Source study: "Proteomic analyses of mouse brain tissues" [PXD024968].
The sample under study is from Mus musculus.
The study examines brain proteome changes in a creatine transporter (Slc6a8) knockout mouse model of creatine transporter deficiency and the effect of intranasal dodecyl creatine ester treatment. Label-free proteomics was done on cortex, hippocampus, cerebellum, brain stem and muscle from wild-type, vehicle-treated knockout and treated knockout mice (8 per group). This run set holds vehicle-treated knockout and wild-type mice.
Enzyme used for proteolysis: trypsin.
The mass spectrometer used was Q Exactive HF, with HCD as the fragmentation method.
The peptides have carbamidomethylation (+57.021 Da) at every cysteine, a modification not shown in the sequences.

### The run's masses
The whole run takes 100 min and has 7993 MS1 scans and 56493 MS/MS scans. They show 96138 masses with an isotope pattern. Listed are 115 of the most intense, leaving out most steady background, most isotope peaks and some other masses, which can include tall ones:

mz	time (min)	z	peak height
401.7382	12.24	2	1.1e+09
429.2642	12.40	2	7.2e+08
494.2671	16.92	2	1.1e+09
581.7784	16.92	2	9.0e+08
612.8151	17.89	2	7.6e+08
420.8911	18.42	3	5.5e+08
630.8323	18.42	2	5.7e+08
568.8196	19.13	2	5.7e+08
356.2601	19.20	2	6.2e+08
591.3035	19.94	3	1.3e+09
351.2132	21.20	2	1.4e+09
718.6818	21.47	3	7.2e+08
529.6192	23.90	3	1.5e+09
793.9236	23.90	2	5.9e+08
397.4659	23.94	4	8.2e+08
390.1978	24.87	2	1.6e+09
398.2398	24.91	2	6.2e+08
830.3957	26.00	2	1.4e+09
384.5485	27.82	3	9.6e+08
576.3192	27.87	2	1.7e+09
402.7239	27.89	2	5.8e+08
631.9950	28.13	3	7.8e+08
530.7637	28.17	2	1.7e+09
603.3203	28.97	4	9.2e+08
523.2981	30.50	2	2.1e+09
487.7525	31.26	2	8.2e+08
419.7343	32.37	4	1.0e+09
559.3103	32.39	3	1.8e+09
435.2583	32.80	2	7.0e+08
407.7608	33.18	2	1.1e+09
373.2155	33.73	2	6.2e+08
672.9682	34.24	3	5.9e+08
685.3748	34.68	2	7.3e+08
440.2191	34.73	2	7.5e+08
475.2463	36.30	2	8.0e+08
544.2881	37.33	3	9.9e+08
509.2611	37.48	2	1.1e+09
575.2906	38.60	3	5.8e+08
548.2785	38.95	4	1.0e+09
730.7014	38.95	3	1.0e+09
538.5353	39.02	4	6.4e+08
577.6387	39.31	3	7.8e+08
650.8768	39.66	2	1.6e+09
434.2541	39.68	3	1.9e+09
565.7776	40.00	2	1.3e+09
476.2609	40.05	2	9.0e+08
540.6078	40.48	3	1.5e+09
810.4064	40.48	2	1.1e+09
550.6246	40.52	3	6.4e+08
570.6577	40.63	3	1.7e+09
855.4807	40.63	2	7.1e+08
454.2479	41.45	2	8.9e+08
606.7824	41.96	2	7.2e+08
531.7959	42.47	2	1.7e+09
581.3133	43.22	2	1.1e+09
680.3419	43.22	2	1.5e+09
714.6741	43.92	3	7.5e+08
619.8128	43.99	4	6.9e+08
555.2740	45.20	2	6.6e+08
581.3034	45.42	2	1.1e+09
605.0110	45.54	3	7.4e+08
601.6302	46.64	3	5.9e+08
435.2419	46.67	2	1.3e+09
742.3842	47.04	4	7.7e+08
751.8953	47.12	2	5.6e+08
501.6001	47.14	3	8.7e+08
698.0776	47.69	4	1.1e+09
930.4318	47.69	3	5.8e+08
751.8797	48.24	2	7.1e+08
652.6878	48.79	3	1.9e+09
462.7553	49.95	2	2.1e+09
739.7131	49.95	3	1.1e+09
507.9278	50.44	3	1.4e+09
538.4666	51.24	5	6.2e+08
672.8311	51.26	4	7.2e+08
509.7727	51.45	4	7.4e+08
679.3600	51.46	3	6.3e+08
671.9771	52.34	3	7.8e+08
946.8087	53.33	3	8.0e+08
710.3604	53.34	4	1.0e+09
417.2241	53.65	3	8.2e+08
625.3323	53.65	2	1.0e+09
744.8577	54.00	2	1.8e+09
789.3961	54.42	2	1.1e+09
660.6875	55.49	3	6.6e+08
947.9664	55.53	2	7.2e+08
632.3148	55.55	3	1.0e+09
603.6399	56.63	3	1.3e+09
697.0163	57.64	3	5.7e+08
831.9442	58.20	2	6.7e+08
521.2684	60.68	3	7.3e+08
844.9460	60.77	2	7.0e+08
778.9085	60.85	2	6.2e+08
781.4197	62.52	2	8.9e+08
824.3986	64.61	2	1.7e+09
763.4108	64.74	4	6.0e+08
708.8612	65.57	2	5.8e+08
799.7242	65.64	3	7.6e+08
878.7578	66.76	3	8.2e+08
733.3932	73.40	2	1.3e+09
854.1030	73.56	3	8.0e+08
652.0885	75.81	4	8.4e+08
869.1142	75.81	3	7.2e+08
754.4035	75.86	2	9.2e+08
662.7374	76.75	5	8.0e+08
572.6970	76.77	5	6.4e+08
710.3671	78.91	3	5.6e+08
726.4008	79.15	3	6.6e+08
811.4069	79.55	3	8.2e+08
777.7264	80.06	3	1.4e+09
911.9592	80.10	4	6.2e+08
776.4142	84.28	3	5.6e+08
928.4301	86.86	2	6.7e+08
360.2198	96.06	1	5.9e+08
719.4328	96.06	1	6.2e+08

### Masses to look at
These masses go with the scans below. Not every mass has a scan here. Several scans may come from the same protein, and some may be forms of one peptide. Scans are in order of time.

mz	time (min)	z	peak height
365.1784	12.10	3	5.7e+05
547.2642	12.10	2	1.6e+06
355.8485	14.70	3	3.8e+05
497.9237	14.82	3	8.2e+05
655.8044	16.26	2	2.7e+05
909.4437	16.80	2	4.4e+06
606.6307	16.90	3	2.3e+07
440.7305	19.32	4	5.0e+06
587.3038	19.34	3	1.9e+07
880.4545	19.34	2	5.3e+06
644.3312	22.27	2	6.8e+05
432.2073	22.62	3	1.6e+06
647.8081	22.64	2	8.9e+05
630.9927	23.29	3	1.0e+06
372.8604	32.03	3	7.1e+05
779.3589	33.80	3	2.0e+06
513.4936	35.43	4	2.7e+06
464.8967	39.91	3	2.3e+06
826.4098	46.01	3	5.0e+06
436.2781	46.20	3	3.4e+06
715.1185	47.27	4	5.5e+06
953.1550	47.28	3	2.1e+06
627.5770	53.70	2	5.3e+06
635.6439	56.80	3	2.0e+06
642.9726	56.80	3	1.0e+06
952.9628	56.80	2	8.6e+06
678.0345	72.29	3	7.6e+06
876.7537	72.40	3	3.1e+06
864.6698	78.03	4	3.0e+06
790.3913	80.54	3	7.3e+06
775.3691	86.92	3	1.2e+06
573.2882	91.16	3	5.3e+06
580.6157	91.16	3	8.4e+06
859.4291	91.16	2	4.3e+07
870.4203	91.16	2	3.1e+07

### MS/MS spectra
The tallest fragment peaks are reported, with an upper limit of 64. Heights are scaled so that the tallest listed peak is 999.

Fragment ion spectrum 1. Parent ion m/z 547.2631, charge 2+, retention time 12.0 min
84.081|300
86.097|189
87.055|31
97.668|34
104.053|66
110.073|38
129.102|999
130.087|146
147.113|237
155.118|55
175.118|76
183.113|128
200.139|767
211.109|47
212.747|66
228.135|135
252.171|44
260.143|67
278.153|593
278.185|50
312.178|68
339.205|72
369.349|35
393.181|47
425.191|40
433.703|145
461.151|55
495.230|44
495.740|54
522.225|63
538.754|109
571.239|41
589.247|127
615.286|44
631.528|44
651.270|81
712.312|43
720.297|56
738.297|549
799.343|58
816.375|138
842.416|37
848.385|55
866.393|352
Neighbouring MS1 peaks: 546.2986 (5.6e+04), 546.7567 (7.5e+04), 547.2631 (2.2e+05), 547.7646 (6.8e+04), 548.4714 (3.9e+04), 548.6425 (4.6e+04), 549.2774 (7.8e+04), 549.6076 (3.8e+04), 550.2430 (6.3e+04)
Annotation:
ion	m/z
y1 +K	147.11
y2 +M	278.15
y3 +D	393.18
y4 +E	522.23
y5 +E	651.27
y6 +S	738.30
y7 +K	866.39
y7++	433.70
b2 +NL	228.14
b7	816.38
y1-H2O	129.10
y1-NH3	130.09
y2-H2O	260.14
y7-H2O	848.39
y7-NH3++	425.19
b2-NH3	211.11
b3-NH3	339.21
b7-NH3	799.34
a1	87.06
a2	200.14
parent-NH3++	538.75
int SEED	461.15
immonium K-NH3	84.08
immonium L/I	86.10
immonium M	104.05
Proposed peptide: NLKSEEDMK (prob. 99%)

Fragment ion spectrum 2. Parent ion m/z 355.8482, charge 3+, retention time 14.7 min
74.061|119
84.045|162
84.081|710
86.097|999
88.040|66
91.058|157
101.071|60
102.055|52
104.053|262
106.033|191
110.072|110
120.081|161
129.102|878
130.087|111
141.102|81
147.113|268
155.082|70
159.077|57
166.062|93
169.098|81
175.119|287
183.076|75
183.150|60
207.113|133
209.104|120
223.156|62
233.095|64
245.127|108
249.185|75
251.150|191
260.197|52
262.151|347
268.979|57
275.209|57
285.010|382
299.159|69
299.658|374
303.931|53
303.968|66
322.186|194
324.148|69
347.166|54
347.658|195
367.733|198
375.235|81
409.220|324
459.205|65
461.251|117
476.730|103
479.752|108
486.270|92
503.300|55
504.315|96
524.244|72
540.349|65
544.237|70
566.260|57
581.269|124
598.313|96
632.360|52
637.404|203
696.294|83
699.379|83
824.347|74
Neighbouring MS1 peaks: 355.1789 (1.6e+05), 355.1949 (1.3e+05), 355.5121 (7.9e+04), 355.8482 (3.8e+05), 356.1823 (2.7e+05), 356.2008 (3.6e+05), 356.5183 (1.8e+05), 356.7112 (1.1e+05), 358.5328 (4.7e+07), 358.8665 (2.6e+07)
Annotation:
ion	m/z
y1 +R	175.12
y2 +F	322.19
y3 +S	409.22
y4 +D	524.24
y5 +G	581.27
y6 +D	696.29
y7 +Q	824.35
y8++ +K	476.73
immonium Q-NH3	84.05
immonium K-NH3	84.08
immonium L/I	86.10
immonium D	88.04
immonium Q	101.07
immonium F	120.08
Proposed peptide: LKQDGDSFR (prob. 99%)

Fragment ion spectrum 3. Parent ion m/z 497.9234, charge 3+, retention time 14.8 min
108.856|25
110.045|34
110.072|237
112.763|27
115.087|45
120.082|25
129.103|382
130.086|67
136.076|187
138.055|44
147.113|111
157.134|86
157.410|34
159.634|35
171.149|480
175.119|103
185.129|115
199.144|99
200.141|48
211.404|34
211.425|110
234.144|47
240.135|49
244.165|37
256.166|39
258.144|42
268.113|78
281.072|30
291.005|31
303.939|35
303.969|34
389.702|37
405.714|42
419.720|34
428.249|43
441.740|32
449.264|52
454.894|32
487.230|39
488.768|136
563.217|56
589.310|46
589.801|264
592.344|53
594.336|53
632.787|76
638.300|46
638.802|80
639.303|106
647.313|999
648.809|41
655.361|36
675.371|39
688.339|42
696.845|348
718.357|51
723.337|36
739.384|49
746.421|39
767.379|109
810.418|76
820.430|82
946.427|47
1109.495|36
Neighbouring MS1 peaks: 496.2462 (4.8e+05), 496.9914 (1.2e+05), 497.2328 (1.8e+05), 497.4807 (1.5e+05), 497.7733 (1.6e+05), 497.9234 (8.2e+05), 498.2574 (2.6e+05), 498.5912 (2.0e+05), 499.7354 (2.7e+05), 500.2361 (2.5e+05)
Annotation:
ion	m/z
y1 +R	175.12
y5	594.34
y7 +PE	820.43
y8++ +R	488.77
y10++ +SD	589.80
y11++ +D	647.31
y12++ +V	696.85
b2 +VV	199.14
y11-NH3++	638.80
y12-NH3++	688.34
a2	171.15
immonium F	120.08
y11-NH3++ iso1	639.30
Proposed peptide: VVDSDRPEGSKFR (prob. 99%)
Likely also present: ALAM(+15.99)GYKPK, 2+, precursor 497.77. Ions: y1 147.11, b2 185.13, y2 244.17, b3 256.17, y5 592.34, y6 739.38, y7 810.42

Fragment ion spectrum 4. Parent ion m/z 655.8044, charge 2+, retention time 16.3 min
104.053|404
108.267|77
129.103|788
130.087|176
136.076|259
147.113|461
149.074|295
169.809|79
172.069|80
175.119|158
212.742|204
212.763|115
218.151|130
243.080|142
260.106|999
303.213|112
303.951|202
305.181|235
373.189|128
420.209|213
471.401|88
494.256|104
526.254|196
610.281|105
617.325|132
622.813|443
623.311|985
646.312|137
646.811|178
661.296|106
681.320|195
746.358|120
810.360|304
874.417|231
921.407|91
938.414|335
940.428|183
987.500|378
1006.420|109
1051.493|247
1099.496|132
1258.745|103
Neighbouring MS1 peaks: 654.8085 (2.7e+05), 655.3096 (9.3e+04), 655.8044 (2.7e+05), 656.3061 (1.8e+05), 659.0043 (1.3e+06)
Annotation:
ion	m/z
y1 +K	147.11
y2 +R	303.21
y4 +CM(+15.99)	610.28
y5 +A	681.32
y6 +E	810.36
y7 +Q	938.41
y8 +L	1051.49
y8++	526.25
b2 +MQ	260.11
b3 +L	373.19
y1-H2O	129.10
y1-NH3	130.09
y6-CH4SO	746.36
y7-CH4SO	874.42
y8-CH4SO	987.50
y8-CH4SO++	494.26
b2-NH3	243.08
immonium M	104.05
Proposed peptide: MQLQEACM(+15.99)RK (prob. 99%)

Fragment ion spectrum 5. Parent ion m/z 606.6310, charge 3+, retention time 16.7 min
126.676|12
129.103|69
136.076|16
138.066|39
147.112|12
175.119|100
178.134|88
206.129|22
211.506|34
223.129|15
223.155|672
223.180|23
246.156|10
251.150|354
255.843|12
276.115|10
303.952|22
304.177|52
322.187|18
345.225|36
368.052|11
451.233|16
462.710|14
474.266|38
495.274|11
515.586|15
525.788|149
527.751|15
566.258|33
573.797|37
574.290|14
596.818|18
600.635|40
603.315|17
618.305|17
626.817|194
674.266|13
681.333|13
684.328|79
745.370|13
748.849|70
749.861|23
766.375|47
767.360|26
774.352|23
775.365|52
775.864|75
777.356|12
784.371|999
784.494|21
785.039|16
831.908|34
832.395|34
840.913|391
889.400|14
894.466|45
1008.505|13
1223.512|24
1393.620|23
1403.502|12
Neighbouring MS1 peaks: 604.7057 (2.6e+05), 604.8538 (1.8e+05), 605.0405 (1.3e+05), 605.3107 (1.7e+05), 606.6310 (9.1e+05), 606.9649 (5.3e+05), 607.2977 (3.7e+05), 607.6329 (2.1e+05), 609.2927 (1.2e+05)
Annotation:
ion	m/z
y1 +R	175.12
y2 +A	246.16
y3 +V	345.23
y4 +E	474.27
y5 +E	603.32
y6 +Y	766.38
y7 +K	894.47
y8++ +R	525.79
y10++ +SD	626.82
y11++ +D	684.33
y12++ +E	748.85
y13++ +A	784.37
y14++ +I	840.91
b2 +HI	251.15
b3 +A	322.19
b4 +E	451.23
b5 +D	566.26
b8++ +SDR	462.71
y9-H2O++	574.29
y10-NH3++	618.31
y13-H2O++	775.37
y13-NH3++	775.86
y14-H2O++	831.91
y14-NH3++	832.40
b3-H2O	304.18
a2	223.16
parent-H2O+++	600.64
immonium Y	136.08
Proposed peptide: HIAEDSDRKYEEVAR (prob. 99%)

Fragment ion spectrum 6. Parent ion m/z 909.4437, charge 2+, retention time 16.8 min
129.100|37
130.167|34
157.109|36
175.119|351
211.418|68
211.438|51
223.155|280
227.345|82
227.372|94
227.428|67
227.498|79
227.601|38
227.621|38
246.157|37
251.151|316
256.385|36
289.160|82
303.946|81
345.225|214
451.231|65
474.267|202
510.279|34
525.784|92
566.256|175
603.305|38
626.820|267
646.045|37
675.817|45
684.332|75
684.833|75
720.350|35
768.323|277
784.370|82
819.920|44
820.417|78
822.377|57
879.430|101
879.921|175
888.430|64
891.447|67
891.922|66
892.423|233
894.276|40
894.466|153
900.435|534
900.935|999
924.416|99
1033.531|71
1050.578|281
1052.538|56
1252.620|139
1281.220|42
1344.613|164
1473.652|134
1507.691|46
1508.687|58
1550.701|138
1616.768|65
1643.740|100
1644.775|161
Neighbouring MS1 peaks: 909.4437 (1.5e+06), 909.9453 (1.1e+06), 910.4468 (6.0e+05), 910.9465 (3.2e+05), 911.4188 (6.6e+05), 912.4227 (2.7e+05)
The same neutral mass as scan 5, in a different charge state and at about the same time. The peaks in common include scan 5's y3, y4, y5, y7, y8++, y10++, y11++ and y13++.
Annotation:
ion	m/z
y1 +R	175.12
y2 +A	246.16
y3 +V	345.23
y4 +E	474.27
y5 +E	603.31
y7 +KY	894.47
y8 +R	1050.58
y8++	525.78
y10 +SD	1252.62
y10++	626.82
y11++ +D	684.33
y13++ +AE	784.37
b2 +HI	251.15
b4 +AE	451.23
b5 +D	566.26
b7 +SD	768.32
b8 +R	924.42
b11 +KYE	1344.61
b12 +E	1473.65
b14 +VA	1643.74
b14++	822.38
y1-H2O	157.11
y8-NH3	1033.53
y11-NH3++	675.82
y13-NH3	1550.70
a2	223.16
parent-H2O++	900.44
parent-NH3++	900.94
y11++ iso1	684.83
Proposed peptide: HIAEDSDRKYEEVAR (prob. 99%)

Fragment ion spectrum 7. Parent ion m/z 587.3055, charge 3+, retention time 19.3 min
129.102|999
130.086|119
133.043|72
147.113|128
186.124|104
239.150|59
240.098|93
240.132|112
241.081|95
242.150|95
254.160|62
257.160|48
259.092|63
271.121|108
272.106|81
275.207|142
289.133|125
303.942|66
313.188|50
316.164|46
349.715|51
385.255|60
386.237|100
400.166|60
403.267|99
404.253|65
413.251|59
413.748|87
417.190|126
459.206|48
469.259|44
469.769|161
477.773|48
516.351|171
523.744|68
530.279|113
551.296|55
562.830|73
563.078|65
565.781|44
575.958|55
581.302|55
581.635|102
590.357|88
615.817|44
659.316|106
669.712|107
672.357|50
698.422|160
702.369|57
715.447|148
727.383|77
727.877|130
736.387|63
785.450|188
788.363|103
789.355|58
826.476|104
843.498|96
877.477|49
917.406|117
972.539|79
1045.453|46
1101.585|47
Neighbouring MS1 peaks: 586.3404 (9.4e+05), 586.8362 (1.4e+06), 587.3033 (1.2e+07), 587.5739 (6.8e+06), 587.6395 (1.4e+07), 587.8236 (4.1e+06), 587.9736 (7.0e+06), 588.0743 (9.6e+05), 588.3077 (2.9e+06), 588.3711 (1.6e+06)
Annotation:
ion	m/z
y1 +K	147.11
y2 +K	275.21
y3 +Q	403.27
y4 +L	516.35
y6 +QA	715.45
y7 +Q	843.50
y8 +E	972.54
y9 +E	1101.59
y9++	551.30
y10++ +E	615.82
y11++ +L	672.36
y12++ +Q	736.39
b2 +CK	289.13
b3 +Q	417.19
b4 +L	530.28
b5 +E	659.32
b6 +E	788.36
b7 +E	917.41
b7++	459.21
b8 +Q	1045.45
y1-H2O	129.10
y1-NH3	130.09
y3-H2O	385.26
y3-NH3	386.24
y6-NH3	698.42
y6-NH3++	349.72
y7-NH3	826.48
y7-NH3++	413.75
y8-H2O++	477.77
y12-H2O++	727.38
y12-NH3++	727.88
b2-H2O	271.12
b2-NH3	272.11
b3-NH3	400.17
a1	133.04
parent-H2O+++	581.30
parent-NH3+++	581.64
int EE-H2O	241.08
int QL	242.15
int KQ	257.16
int EE	259.09
int QAL	313.19
Proposed peptide: CKQLEEEQQALQKK (prob. 99%)

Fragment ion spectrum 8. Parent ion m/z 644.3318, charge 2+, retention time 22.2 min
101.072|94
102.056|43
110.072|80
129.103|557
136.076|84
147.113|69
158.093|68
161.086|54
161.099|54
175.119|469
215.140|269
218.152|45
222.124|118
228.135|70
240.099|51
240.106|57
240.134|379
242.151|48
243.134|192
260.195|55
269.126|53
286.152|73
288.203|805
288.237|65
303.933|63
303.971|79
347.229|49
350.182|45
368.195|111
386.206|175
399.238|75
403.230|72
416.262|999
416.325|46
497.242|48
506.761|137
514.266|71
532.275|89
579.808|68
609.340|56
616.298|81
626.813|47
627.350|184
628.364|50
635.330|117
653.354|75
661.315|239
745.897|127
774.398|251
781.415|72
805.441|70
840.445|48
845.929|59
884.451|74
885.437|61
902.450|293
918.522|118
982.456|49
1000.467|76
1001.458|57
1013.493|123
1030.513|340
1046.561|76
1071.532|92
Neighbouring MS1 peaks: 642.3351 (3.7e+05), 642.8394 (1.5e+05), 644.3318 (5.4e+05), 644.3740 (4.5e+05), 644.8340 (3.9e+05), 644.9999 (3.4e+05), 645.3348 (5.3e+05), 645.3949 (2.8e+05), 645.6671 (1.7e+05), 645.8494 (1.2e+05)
Annotation:
ion	m/z
y1 +R	175.12
y2 +L	288.20
y3 +D	403.23
y4 +E	532.28
y5 +E	661.32
y6 +L	774.40
y7 +Q	902.45
y8 +Q	1030.51
y9++ +K	579.81
b3 +EKQ	386.21
b4 +Q	514.27
b5 +L	627.35
b7 +EE	885.44
b8 +D	1000.47
y1-NH3	158.09
y7-H2O	884.45
y8-NH3	1013.49
y8-H2O++	506.76
b2-H2O	240.13
b3-H2O	368.20
b4-NH3	497.24
b5-H2O	609.34
b8-H2O	982.46
a1	102.06
parent-H2O++	635.33
int LE-CO	215.14
int QL	242.15
int LE	243.13
immonium Q	101.07
Proposed peptide: EKQQLEEDLR (prob. 99%)

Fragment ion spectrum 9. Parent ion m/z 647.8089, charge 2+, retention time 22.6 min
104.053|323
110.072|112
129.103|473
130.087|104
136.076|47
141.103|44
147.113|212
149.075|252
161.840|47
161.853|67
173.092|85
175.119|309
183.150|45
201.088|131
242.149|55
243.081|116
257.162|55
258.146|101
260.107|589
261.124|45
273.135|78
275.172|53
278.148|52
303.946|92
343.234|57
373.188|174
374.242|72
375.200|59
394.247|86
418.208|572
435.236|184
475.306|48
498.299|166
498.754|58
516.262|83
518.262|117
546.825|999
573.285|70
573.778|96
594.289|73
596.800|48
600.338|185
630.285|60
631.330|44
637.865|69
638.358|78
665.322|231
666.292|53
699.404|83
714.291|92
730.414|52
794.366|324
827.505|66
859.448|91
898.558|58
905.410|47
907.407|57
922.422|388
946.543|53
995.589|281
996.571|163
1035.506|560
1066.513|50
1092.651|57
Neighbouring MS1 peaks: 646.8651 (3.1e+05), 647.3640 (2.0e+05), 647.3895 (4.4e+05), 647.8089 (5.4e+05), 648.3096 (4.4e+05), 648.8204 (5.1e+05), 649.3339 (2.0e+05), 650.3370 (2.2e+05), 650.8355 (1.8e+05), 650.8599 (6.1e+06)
Compared with scan 4, this peptide measures about 15.99 Da lighter. Recurring here: that scan's b2, b3 and y1. Moved by the same mass: scan 4's y4 to 594.29, y5 to 665.32, y6 to 794.37, y7 to 922.42, y8 to 1035.51.
Annotation:
ion	m/z
y1 +K	147.11
y4 +CMR	594.29
y5 +A	665.32
y6 +E	794.37
y7 +Q	922.42
y8 +L	1035.51
y8++	518.26
b2 +MQ	260.11
b3 +L	373.19
b5 +QE	630.29
y1-H2O	129.10
y1-NH3	130.09
y9-H2O++	573.29
y9-NH3++	573.78
b2-NH3	243.08
immonium M	104.05
Proposed peptide: MQLQEACMRK (prob. 99%)

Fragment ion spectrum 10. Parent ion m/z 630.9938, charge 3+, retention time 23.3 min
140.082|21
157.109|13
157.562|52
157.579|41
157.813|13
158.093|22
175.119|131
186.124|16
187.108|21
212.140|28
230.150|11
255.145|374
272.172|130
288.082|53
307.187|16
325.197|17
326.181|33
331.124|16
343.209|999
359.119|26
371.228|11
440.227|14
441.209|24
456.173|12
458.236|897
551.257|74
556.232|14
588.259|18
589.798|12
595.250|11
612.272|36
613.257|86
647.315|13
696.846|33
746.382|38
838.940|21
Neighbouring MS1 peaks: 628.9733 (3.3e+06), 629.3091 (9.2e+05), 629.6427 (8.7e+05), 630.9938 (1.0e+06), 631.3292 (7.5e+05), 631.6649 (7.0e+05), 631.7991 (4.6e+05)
Against scan 3, this peptide measures about 399.21 Da heavier. The peaks in common include that scan's y1, y10++, y11++ and y12++.
Annotation:
ion	m/z
y1 +R	175.12
y10++	589.80
y11++ +D	647.32
y12++ +V	696.85
y13++ +V	746.38
y15++ +GK	838.94
y1-H2O	157.11
y1-NH3	158.09
a2	187.11
Proposed peptide: DVGKVVDSDRPEGSKFR (prob. 90%)

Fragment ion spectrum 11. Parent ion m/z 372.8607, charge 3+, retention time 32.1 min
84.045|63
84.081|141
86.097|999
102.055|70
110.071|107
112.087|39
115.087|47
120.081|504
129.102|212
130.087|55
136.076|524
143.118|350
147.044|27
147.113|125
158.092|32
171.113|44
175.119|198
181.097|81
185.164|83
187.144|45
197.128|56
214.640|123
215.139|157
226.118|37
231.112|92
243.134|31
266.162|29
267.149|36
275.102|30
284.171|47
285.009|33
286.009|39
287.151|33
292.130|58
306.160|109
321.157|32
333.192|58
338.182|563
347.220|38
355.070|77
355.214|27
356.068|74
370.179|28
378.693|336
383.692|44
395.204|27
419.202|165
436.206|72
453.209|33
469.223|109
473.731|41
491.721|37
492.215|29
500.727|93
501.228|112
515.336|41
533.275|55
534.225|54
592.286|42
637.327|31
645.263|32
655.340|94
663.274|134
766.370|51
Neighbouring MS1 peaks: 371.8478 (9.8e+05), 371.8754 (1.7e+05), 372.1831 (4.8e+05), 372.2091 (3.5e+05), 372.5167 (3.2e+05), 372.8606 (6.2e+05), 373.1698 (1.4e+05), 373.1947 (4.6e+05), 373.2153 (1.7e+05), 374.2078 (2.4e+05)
Annotation:
ion	m/z
y1 +K	147.11
y2 +H	284.17
y5 +ELE	655.34
y7++ +YQ	473.73
b2 +GL	171.11
y1-H2O	129.10
y1-NH3	130.09
y2-H2O	266.16
y3-H2O	395.20
y5-H2O	637.33
y6-NH3	766.37
y6-NH3++	383.69
a2	143.12
immonium E-H2O	84.05
immonium K-NH3	84.08
immonium L/I	86.10
immonium E	102.06
immonium H	110.07
immonium Y	136.08
Proposed peptide: GLYQELEHK (prob. 99%)

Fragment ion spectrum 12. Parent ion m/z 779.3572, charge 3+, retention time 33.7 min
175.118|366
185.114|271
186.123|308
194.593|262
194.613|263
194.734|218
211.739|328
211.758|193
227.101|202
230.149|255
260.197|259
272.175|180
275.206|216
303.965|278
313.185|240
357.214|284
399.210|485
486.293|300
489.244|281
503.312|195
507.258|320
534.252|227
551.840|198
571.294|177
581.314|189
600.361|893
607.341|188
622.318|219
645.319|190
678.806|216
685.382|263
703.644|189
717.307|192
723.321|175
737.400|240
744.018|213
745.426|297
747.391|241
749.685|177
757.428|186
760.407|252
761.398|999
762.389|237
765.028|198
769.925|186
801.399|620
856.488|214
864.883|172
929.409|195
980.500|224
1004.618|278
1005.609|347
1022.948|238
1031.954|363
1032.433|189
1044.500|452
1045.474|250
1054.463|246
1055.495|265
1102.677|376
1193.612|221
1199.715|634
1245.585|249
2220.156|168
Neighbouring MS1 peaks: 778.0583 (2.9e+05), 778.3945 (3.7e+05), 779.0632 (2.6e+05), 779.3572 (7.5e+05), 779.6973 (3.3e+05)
Annotation: nothing assigned
Proposed peptide: unidentified
A peptide near this m/z would explain some peaks: LAQSNGWGVM(+15.99)VSHR, 2+, precursor 779.38. Ions: y1 175.12, b3 313.19, y3 399.21, y7 801.40, y9 1044.50, y11 1245.59

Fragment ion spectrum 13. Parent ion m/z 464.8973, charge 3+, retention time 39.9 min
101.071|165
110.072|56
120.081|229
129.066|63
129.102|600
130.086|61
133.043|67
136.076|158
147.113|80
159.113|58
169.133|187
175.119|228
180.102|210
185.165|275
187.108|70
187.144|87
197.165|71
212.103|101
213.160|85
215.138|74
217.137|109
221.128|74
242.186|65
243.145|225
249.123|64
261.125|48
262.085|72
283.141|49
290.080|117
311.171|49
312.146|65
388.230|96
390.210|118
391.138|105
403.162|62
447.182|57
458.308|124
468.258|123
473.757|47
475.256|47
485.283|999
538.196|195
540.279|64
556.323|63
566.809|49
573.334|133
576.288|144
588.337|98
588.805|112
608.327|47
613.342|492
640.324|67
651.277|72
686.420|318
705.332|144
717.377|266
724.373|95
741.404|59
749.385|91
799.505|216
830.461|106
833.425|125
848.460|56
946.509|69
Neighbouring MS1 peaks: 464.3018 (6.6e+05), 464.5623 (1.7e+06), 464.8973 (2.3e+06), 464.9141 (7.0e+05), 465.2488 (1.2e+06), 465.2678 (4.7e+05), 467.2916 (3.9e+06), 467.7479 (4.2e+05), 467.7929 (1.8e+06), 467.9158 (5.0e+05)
Annotation:
ion	m/z
y1 +R	175.12
y3 +NV	388.23
y4 +P	485.28
y4++	243.15
y5 +A	556.32
y6 +G	613.34
y7 +Q	741.40
b2 +FT	249.12
b4 +CE	538.20
b5 +I	651.28
y4-NH3	468.26
y7-NH3	724.37
a2	221.13
int APN	283.14
int PNV	311.17
int CEI	403.16
immonium Q	101.07
immonium F	120.08
immonium C(cam)	133.04
Proposed peptide: FTCEIQGAPNVR with an M+1 precursor (prob. 90%)
Likely also present: IM(+15.99)SVIKEWGTGR, 3+, precursor 464.91. Ions: b2 261.13, y4 390.21, y5 576.29, y6 705.33, y7 833.43, y8 946.51

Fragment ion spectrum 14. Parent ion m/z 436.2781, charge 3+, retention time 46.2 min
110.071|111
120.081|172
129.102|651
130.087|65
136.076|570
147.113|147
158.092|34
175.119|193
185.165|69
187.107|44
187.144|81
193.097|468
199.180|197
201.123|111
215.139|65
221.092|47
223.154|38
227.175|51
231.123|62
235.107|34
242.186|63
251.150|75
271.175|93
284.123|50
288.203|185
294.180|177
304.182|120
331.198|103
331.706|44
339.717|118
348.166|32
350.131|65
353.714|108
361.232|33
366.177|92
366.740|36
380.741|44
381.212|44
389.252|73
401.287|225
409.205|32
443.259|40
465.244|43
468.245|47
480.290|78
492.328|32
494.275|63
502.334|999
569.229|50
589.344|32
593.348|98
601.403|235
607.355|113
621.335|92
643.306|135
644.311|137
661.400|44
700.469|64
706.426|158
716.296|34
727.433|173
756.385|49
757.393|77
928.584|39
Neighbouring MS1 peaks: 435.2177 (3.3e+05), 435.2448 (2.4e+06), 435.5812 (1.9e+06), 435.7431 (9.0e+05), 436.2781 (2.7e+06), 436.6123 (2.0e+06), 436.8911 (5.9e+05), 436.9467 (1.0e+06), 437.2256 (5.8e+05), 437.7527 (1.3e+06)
Annotation:
ion	m/z
y1 +R	175.12
y2 +L	288.20
y3 +L	401.29
y4 +T	502.33
y5 +V	601.40
y6 +V	700.47
y8 +LD	928.58
b2 +IK	242.19
b4 +HL	492.33
b5 +D	607.36
b5++	304.18
b6 +V	706.43
b6++	353.71
y1-NH3	158.09
y2-NH3	271.18
b3-H2O	361.23
b5-H2O	589.34
int HLD	366.18
int HLDV	465.24
int KHLD	494.28
immonium H	110.07
Proposed peptide: IKHLDVVTLLR (prob. 98%)

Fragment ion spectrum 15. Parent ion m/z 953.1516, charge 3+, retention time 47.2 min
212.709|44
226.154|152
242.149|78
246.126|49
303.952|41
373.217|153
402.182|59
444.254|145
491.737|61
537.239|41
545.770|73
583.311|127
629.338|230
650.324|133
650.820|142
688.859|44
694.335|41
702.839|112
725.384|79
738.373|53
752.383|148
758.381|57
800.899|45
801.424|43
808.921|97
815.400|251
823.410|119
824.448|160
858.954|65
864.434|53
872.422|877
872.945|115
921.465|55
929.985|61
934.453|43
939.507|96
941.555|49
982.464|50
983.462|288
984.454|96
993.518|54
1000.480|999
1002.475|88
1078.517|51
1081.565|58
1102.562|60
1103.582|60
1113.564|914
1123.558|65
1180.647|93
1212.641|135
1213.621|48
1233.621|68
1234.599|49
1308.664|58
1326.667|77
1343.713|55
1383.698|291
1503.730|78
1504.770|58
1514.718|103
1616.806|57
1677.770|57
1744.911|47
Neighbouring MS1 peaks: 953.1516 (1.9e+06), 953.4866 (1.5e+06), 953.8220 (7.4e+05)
Annotation:
ion	m/z
y3 +PTR	373.22
y4 +A	444.25
y6 +GQ	629.34
y7 +E	758.38
y8 +G	815.40
y9 +G	872.42
y10 +Q	1000.48
y11 +I	1113.56
y12 +V	1212.64
y13 +N	1326.67
y14 +G	1383.70
y15 +M	1514.72
y16 +Y	1677.77
y24++	1308.66
b3 +AGI	242.15
b7	725.38
b8 +V	824.45
b11 +KEV	1180.65
b12 +Y	1343.71
b15++ +MGN	823.41
b16 +V	1744.91
b16++	872.95
b18++ +IQ	993.52
y10-H2O	982.46
y10-NH3	983.46
y10-H2O++	491.74
b16-NH3++	864.43
b24-NH3++	1234.60
int PK	226.15
int MGNV	402.18
Proposed peptide: AGIPKEEVKEVYMGNVIQGGEGQAPTR (prob. 99%)

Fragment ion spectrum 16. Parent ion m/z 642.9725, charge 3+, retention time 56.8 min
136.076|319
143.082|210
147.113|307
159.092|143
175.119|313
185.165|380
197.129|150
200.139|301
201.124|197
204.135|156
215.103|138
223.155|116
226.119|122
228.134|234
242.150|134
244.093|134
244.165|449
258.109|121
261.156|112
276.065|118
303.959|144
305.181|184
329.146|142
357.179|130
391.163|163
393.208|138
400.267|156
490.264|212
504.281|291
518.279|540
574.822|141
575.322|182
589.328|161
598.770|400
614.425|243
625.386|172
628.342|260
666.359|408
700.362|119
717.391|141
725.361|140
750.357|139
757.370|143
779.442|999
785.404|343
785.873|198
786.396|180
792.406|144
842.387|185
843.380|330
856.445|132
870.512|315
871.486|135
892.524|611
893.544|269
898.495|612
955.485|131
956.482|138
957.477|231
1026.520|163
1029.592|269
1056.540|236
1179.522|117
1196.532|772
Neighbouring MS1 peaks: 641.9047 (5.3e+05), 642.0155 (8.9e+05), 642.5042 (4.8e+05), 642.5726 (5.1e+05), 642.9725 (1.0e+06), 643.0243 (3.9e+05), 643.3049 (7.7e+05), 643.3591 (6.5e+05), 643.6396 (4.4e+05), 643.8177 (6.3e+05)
Annotation:
ion	m/z
y1 +K	147.11
y2 +G	204.14
y3 +T	305.18
y5 +GQ	490.26
y6 +V	589.33
y7 +Q	717.39
y11	1196.53
y11++	598.77
y14++ +GFV	750.36
y15++ +A	785.87
y16++ +D	843.38
b2 +AA	143.08
b3 +V	242.15
b4 +D	357.18
y7-NH3	700.36
y11-NH3	1179.52
int DAG	244.09
int DAGF	391.16
Proposed peptide: AAVDAGFVPNDMQVGQTGK, carrying a sodium ion in place of a proton (+21.982 Da) at an undetermined site (prob. 90%)

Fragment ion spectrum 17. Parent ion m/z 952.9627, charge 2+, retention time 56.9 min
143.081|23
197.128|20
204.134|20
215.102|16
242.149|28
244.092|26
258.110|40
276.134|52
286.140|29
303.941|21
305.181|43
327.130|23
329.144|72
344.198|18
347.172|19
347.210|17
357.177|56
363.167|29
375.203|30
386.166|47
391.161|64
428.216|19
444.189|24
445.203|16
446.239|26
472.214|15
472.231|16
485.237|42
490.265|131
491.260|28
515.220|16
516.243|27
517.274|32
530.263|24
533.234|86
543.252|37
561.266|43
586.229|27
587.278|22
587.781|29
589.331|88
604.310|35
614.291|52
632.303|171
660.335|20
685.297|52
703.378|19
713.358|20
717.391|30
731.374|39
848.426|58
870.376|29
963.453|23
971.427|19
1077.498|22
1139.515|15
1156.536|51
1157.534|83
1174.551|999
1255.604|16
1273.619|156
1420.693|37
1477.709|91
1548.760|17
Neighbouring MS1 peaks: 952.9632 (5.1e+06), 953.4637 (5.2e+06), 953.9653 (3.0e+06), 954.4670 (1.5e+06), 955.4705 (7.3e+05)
Against scan 16, this peptide measures about 21.98 Da lighter. Recurring here: scan 16's b2, b3, b4, y2, y3, y5, y6 and y7. Shifted by that mass, divided by the ion's charge: that scan's y11 to 1174.55, y11++ to 587.78.
Annotation:
ion	m/z
y2 +GK	204.13
y3 +T	305.18
y5 +GQ	490.27
y6 +V	589.33
y7 +Q	717.39
y8 +M	848.43
y9 +D	963.45
y10 +N	1077.50
y11 +P	1174.55
y11++	587.78
y12 +V	1273.62
y13 +F	1420.69
y14 +G	1477.71
y15 +A	1548.76
b2 +AA	143.08
b3 +V	242.15
b4 +D	357.18
b5 +A	428.22
b6 +G	485.24
b7 +F	632.30
b8 +V	731.37
y11-H2O	1156.54
y11-NH3	1157.53
y12-H2O	1255.60
b7-H2O	614.29
b8-H2O	713.36
a7	604.31
a8	703.38
int VP	197.13
int VD	215.10
int DAG	244.09
int AGF	276.13
int AVD	286.14
int PND	327.13
int FVP	344.20
int AGFV	375.20
int DAGF	391.16
int PNDMQ	586.23
int PNDMQV	685.30
Proposed peptide: AAVDAGFVPNDMQVGQTGK (prob. 99%)

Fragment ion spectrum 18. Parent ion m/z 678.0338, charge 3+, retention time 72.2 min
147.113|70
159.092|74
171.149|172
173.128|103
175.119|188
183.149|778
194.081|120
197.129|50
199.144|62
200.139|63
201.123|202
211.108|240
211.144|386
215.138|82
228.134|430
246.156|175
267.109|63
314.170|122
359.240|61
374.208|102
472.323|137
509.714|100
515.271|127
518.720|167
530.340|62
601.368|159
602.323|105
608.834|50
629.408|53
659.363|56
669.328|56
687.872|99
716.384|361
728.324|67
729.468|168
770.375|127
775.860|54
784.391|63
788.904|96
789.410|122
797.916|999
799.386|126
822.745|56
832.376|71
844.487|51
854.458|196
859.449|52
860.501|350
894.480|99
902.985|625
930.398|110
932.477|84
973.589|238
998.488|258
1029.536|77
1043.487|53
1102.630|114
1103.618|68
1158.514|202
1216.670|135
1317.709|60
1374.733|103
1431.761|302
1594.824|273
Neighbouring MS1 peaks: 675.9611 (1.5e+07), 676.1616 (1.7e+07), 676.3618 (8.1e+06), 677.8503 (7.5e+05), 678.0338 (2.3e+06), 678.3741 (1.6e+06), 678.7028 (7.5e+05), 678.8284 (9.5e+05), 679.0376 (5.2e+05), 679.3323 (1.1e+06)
Annotation:
ion	m/z
y1 +R	175.12
y2 +A	246.16
y3 +I	359.24
y4 +L	472.32
y5 +E	601.37
y6 +K	729.47
y7 +M	860.50
y8 +I	973.59
y9 +E	1102.63
y10 +N	1216.67
y10++	608.83
y11 +T	1317.71
y11++	659.36
y12 +G	1374.73
y12++	687.87
y13 +G	1431.76
y13++	716.38
y14 +Y	1594.82
y14++	797.92
y15++ +I	854.46
y16++ +P	902.99
y16+++	602.32
b2 +VQ	228.13
y14-H2O++	788.90
y14-NH3++	789.41
y16-NH3++	894.48
b2-NH3	211.11
a2	200.14
int PI-CO	183.15
int PI	211.14
int PIY	374.21
Proposed peptide: VQPIYGGTNEIMKELIAR (prob. 99%)
Likely also present: VVDLMAYMASKE, 2+, precursor 678.83. Ions: b2 199.14, b3 314.17, y6 728.32, y9 1043.49, y10 1158.51

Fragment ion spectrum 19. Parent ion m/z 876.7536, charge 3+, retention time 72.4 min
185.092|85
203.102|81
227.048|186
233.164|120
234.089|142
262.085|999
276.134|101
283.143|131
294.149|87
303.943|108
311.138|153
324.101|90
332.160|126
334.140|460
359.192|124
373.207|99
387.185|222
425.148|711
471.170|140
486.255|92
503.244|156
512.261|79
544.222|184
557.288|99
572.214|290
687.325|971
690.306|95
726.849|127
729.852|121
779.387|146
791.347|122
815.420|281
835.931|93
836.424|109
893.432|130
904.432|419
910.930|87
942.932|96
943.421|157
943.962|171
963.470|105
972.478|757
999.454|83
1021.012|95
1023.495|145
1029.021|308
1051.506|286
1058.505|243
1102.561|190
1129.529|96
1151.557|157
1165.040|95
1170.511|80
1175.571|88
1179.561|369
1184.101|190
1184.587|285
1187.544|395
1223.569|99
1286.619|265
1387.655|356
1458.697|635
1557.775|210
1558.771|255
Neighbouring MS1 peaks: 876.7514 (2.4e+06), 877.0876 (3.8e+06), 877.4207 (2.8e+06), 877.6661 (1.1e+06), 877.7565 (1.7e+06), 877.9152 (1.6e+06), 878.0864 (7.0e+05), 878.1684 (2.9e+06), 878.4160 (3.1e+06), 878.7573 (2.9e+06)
Annotation:
ion	m/z
y4	503.24
y6 +PS	687.33
y7 +K	815.42
y9 +NE	1058.51
y10 +E	1187.54
y11 +V	1286.62
y12 +T	1387.66
y13 +A	1458.70
y13++	729.85
y14 +V	1557.78
y14++	779.39
y15++ +I	835.93
y16++ +D	893.43
y17++ +T	943.96
y18++ +G	972.48
y19++ +I	1029.02
y20++ +F	1102.56
y21++ +Y	1184.10
b2 +TC	262.09
b3 +Y	425.15
b4 +F	572.21
y10-NH3	1170.51
y18-H2O++	963.47
y21-NH3++	1175.57
b11-H2O	1223.57
a2	234.09
a4	544.22
int PS	185.09
int YF-CO	283.14
int YF	311.14
int CY	324.10
int IGTD	387.19
int CYF	471.17
y14 iso1	1558.77
Proposed peptide: TCYFIGTDIVATVENEKPSPCAR (prob. 99%)

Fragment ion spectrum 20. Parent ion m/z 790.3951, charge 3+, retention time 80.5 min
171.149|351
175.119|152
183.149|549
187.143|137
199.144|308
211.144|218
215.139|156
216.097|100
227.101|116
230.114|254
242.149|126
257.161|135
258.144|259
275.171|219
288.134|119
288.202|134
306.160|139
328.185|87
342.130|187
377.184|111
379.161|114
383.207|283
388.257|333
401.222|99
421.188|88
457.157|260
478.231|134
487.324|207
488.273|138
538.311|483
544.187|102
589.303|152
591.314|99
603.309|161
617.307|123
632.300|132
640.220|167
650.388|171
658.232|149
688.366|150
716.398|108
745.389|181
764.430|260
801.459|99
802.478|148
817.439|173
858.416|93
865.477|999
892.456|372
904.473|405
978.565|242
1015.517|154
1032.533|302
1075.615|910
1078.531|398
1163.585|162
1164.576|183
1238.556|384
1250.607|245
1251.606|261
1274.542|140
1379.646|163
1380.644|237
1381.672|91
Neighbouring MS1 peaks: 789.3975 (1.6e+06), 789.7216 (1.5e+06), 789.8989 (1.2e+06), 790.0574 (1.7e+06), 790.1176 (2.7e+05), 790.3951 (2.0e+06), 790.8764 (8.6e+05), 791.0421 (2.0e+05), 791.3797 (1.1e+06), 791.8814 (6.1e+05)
Annotation: nothing assigned
Proposed peptide: none found

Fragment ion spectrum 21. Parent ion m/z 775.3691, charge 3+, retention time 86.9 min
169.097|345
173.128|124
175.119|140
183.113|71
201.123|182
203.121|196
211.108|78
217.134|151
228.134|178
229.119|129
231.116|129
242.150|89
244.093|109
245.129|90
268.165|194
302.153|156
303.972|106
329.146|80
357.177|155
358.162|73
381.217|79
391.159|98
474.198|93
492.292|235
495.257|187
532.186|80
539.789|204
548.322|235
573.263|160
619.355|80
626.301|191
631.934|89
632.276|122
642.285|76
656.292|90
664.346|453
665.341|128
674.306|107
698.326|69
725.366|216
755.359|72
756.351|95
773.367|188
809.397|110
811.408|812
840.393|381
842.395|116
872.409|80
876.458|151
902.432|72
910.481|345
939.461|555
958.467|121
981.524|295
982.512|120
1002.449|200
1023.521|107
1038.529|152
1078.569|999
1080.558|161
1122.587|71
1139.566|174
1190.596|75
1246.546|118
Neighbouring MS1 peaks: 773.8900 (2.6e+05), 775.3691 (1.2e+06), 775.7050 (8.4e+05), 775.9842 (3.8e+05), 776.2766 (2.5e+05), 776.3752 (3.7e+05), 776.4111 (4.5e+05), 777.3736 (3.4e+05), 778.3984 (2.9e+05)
Annotation:
ion	m/z
y3 +FSK	381.22
y4 +N	495.26
y5 +M	626.30
y6 +V	725.37
y7 +D	840.39
y8 +V	939.46
y9 +V	1038.53
b2 +IN	228.13
b3 +E	357.18
b2-NH3	211.11
b5-H2O	573.26
int NEF	391.16
Proposed peptide: INEFSISSFCTVVDVMNFSK (prob. 99%)

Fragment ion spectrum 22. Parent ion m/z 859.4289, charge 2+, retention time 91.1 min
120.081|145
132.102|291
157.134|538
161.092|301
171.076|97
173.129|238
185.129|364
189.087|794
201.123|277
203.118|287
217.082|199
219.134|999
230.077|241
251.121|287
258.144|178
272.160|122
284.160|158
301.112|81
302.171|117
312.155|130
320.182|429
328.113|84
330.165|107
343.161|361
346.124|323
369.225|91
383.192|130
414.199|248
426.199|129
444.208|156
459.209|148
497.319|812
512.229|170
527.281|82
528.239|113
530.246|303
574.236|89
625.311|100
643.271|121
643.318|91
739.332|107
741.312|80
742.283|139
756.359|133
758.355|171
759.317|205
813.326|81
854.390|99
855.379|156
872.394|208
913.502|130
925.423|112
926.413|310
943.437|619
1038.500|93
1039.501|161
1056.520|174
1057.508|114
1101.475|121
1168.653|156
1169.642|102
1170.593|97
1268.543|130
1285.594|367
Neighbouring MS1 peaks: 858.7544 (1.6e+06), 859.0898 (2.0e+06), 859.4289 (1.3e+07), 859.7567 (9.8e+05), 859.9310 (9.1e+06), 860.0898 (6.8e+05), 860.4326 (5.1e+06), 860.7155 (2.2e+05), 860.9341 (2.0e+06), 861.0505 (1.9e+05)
Annotation:
ion	m/z
y1 +L	132.10
y2 +S	219.13
y3 +T	320.18
b2 +AI	185.13
b3 +S	272.16
b5 +EE	530.25
b7 +LD	758.36
b8 +N	872.39
b9 +A	943.44
b10 +L	1056.52
b12 +ND	1285.59
y2-H2O	201.12
y3-H2O	302.17
y10-H2O	1057.51
y11-H2O	1170.59
b4-H2O	383.19
b8-H2O	854.39
b8-NH3	855.38
b9-H2O	925.42
b9-NH3	926.41
b10-NH3	1039.50
a2	157.13
int TS-CO	161.09
int TS-H2O	171.08
int TS	189.09
int SE	217.08
int DN	230.08
int DNA	301.11
int ISE-H2O	312.16
int SEE-H2O	328.11
int ISE	330.17
int LDN	343.16
int SEE	346.12
int LDNA	414.20
int NDIT	444.21
int ISEE	459.21
Proposed peptide: AISEELDNALNDITSL (prob. 99%)

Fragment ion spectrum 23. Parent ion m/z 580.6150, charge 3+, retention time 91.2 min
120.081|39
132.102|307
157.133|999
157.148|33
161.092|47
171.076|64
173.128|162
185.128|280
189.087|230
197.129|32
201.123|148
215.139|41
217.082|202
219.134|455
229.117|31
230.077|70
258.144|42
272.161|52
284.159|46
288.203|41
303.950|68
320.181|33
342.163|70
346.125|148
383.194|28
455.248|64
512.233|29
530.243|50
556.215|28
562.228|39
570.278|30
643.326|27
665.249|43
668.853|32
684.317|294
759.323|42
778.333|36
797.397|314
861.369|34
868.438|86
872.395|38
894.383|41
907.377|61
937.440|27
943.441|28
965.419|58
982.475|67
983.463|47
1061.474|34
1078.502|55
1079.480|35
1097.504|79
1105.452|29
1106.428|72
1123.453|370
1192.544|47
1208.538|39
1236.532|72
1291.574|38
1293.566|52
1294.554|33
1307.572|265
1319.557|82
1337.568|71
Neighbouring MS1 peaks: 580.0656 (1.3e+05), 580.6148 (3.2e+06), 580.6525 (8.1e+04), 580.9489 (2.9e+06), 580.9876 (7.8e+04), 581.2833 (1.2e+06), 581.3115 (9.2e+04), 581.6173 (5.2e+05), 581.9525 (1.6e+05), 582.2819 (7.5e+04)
Against scan 22, the neutral mass is about 21.98 Da heavier. The peaks in common include that scan's b2, b3, b5, b8, b9, y1, y2 and y3. Shifted by that mass: scan 22's b12 to 1307.57.
Annotation:
ion	m/z
y1 +L	132.10
y2 +S	219.13
y3 +T	320.18
y5 +D(+21.98)I	570.28
y6 +N	684.32
y7 +L	797.40
y8 +A	868.44
y9 +N	982.48
y10 +D	1097.50
b2 +AI	185.13
b3 +S	272.16
b5 +EE	530.24
b6 +L	643.33
b8 +DN	872.40
b9 +A	943.44
b12 +LND(+21.98)	1307.57
y2-H2O	201.12
y10-H2O	1079.48
b4-H2O	383.19
b5-H2O	512.23
a2	157.13
int TS-CO	161.09
int TS-H2O	171.08
int TS	189.09
int IT-H2O	197.13
int IT	215.14
int SE	217.08
int LD	229.12
int DN	230.08
int SEE	346.13
Proposed peptide: AISEELDNALNDITSL with a sodium ion in place of a proton (+21.982 Da) (unlocalised) (prob. 90%)

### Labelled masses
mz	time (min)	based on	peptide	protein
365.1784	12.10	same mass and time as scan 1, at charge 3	NLKSEEDMK	Mb
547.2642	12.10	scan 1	NLKSEEDMK	Mb
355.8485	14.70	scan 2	LKQDGDSFR	Dync1h1
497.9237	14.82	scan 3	VVDSDRPEGSKFR	Cdh13
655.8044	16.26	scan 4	MQLQEACM(+15.99)RK	Trim72
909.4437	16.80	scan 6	HIAEDSDRKYEEVAR	Tpm2
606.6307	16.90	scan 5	HIAEDSDRKYEEVAR	Tpm2
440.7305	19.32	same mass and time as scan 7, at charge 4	CKQLEEEQQALQKK	Tpm2
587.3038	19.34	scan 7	CKQLEEEQQALQKK	Tpm2
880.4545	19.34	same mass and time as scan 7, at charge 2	CKQLEEEQQALQKK	Tpm2
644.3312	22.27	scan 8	EKQQLEEDLR	Cacna1s
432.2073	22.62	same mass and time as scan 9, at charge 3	MQLQEACMRK	Trim72
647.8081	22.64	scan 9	MQLQEACMRK	Trim72
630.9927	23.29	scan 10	DVGKVVDSDRPEGSKFR	Cdh13
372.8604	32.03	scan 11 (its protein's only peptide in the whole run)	GLYQELEHK	Adprhl1 (rests on one peptide)
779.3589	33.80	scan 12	unknown	-
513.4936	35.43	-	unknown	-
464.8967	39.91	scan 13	FTCEIQGAPNVR with an M+1 precursor	Ttn
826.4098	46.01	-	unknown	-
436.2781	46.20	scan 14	IKHLDVVTLLR	Cacna1s (or a close relative)
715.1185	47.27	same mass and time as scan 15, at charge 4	AGIPKEEVKEVYMGNVIQGGEGQAPTR	Acat1
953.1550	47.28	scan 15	AGIPKEEVKEVYMGNVIQGGEGQAPTR	Acat1
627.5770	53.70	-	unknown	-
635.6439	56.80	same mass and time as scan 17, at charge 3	AAVDAGFVPNDMQVGQTGK	Etfa
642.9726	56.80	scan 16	AAVDAGFVPNDMQVGQTGK with a sodium ion in place of a proton (+21.982 Da); the site is not settled	Etfa
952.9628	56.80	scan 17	AAVDAGFVPNDMQVGQTGK	Etfa
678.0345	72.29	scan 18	VQPIYGGTNEIMKELIAR	Acadl
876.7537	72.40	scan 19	TCYFIGTDIVATVENEKPSPCAR	Cacna1s
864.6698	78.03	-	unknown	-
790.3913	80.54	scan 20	unknown	-
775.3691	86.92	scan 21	INEFSISSFCTVVDVMNFSK	Fmod
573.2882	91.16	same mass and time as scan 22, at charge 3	AISEELDNALNDITSL	Tpm2
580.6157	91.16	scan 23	AISEELDNALNDITSL with a sodium ion in place of a proton (+21.982 Da); the site is not settled	Tpm2
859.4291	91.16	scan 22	AISEELDNALNDITSL	Tpm2
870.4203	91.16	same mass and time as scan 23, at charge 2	AISEELDNALNDITSL and a sodium ion in place of a proton (+21.982 Da), position not fixed by the fragments	Tpm2

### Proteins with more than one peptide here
- Scans 3 and 10: 2 peptides of Cadherin-13 (Cdh13, Q9WTR5). These scans cover residues 158-174 of its 714 residues.
- Scans 5, 6, 7, 22 and 23: 3 peptides of Tropomyosin beta chain (Tpm2, P58774). These scans cover residues 36-49, 153-167 and 269-284 of its 284 residues.
- Scans 8, 14 and 19: 3 peptides of Voltage-dependent L-type calcium channel subunit alpha-1S (Cacna1s, Q02789). These scans cover residues 225-247, 355-364 and 1417-1427 of its 1852 residues. 1 of the peptides could also come from a close relative.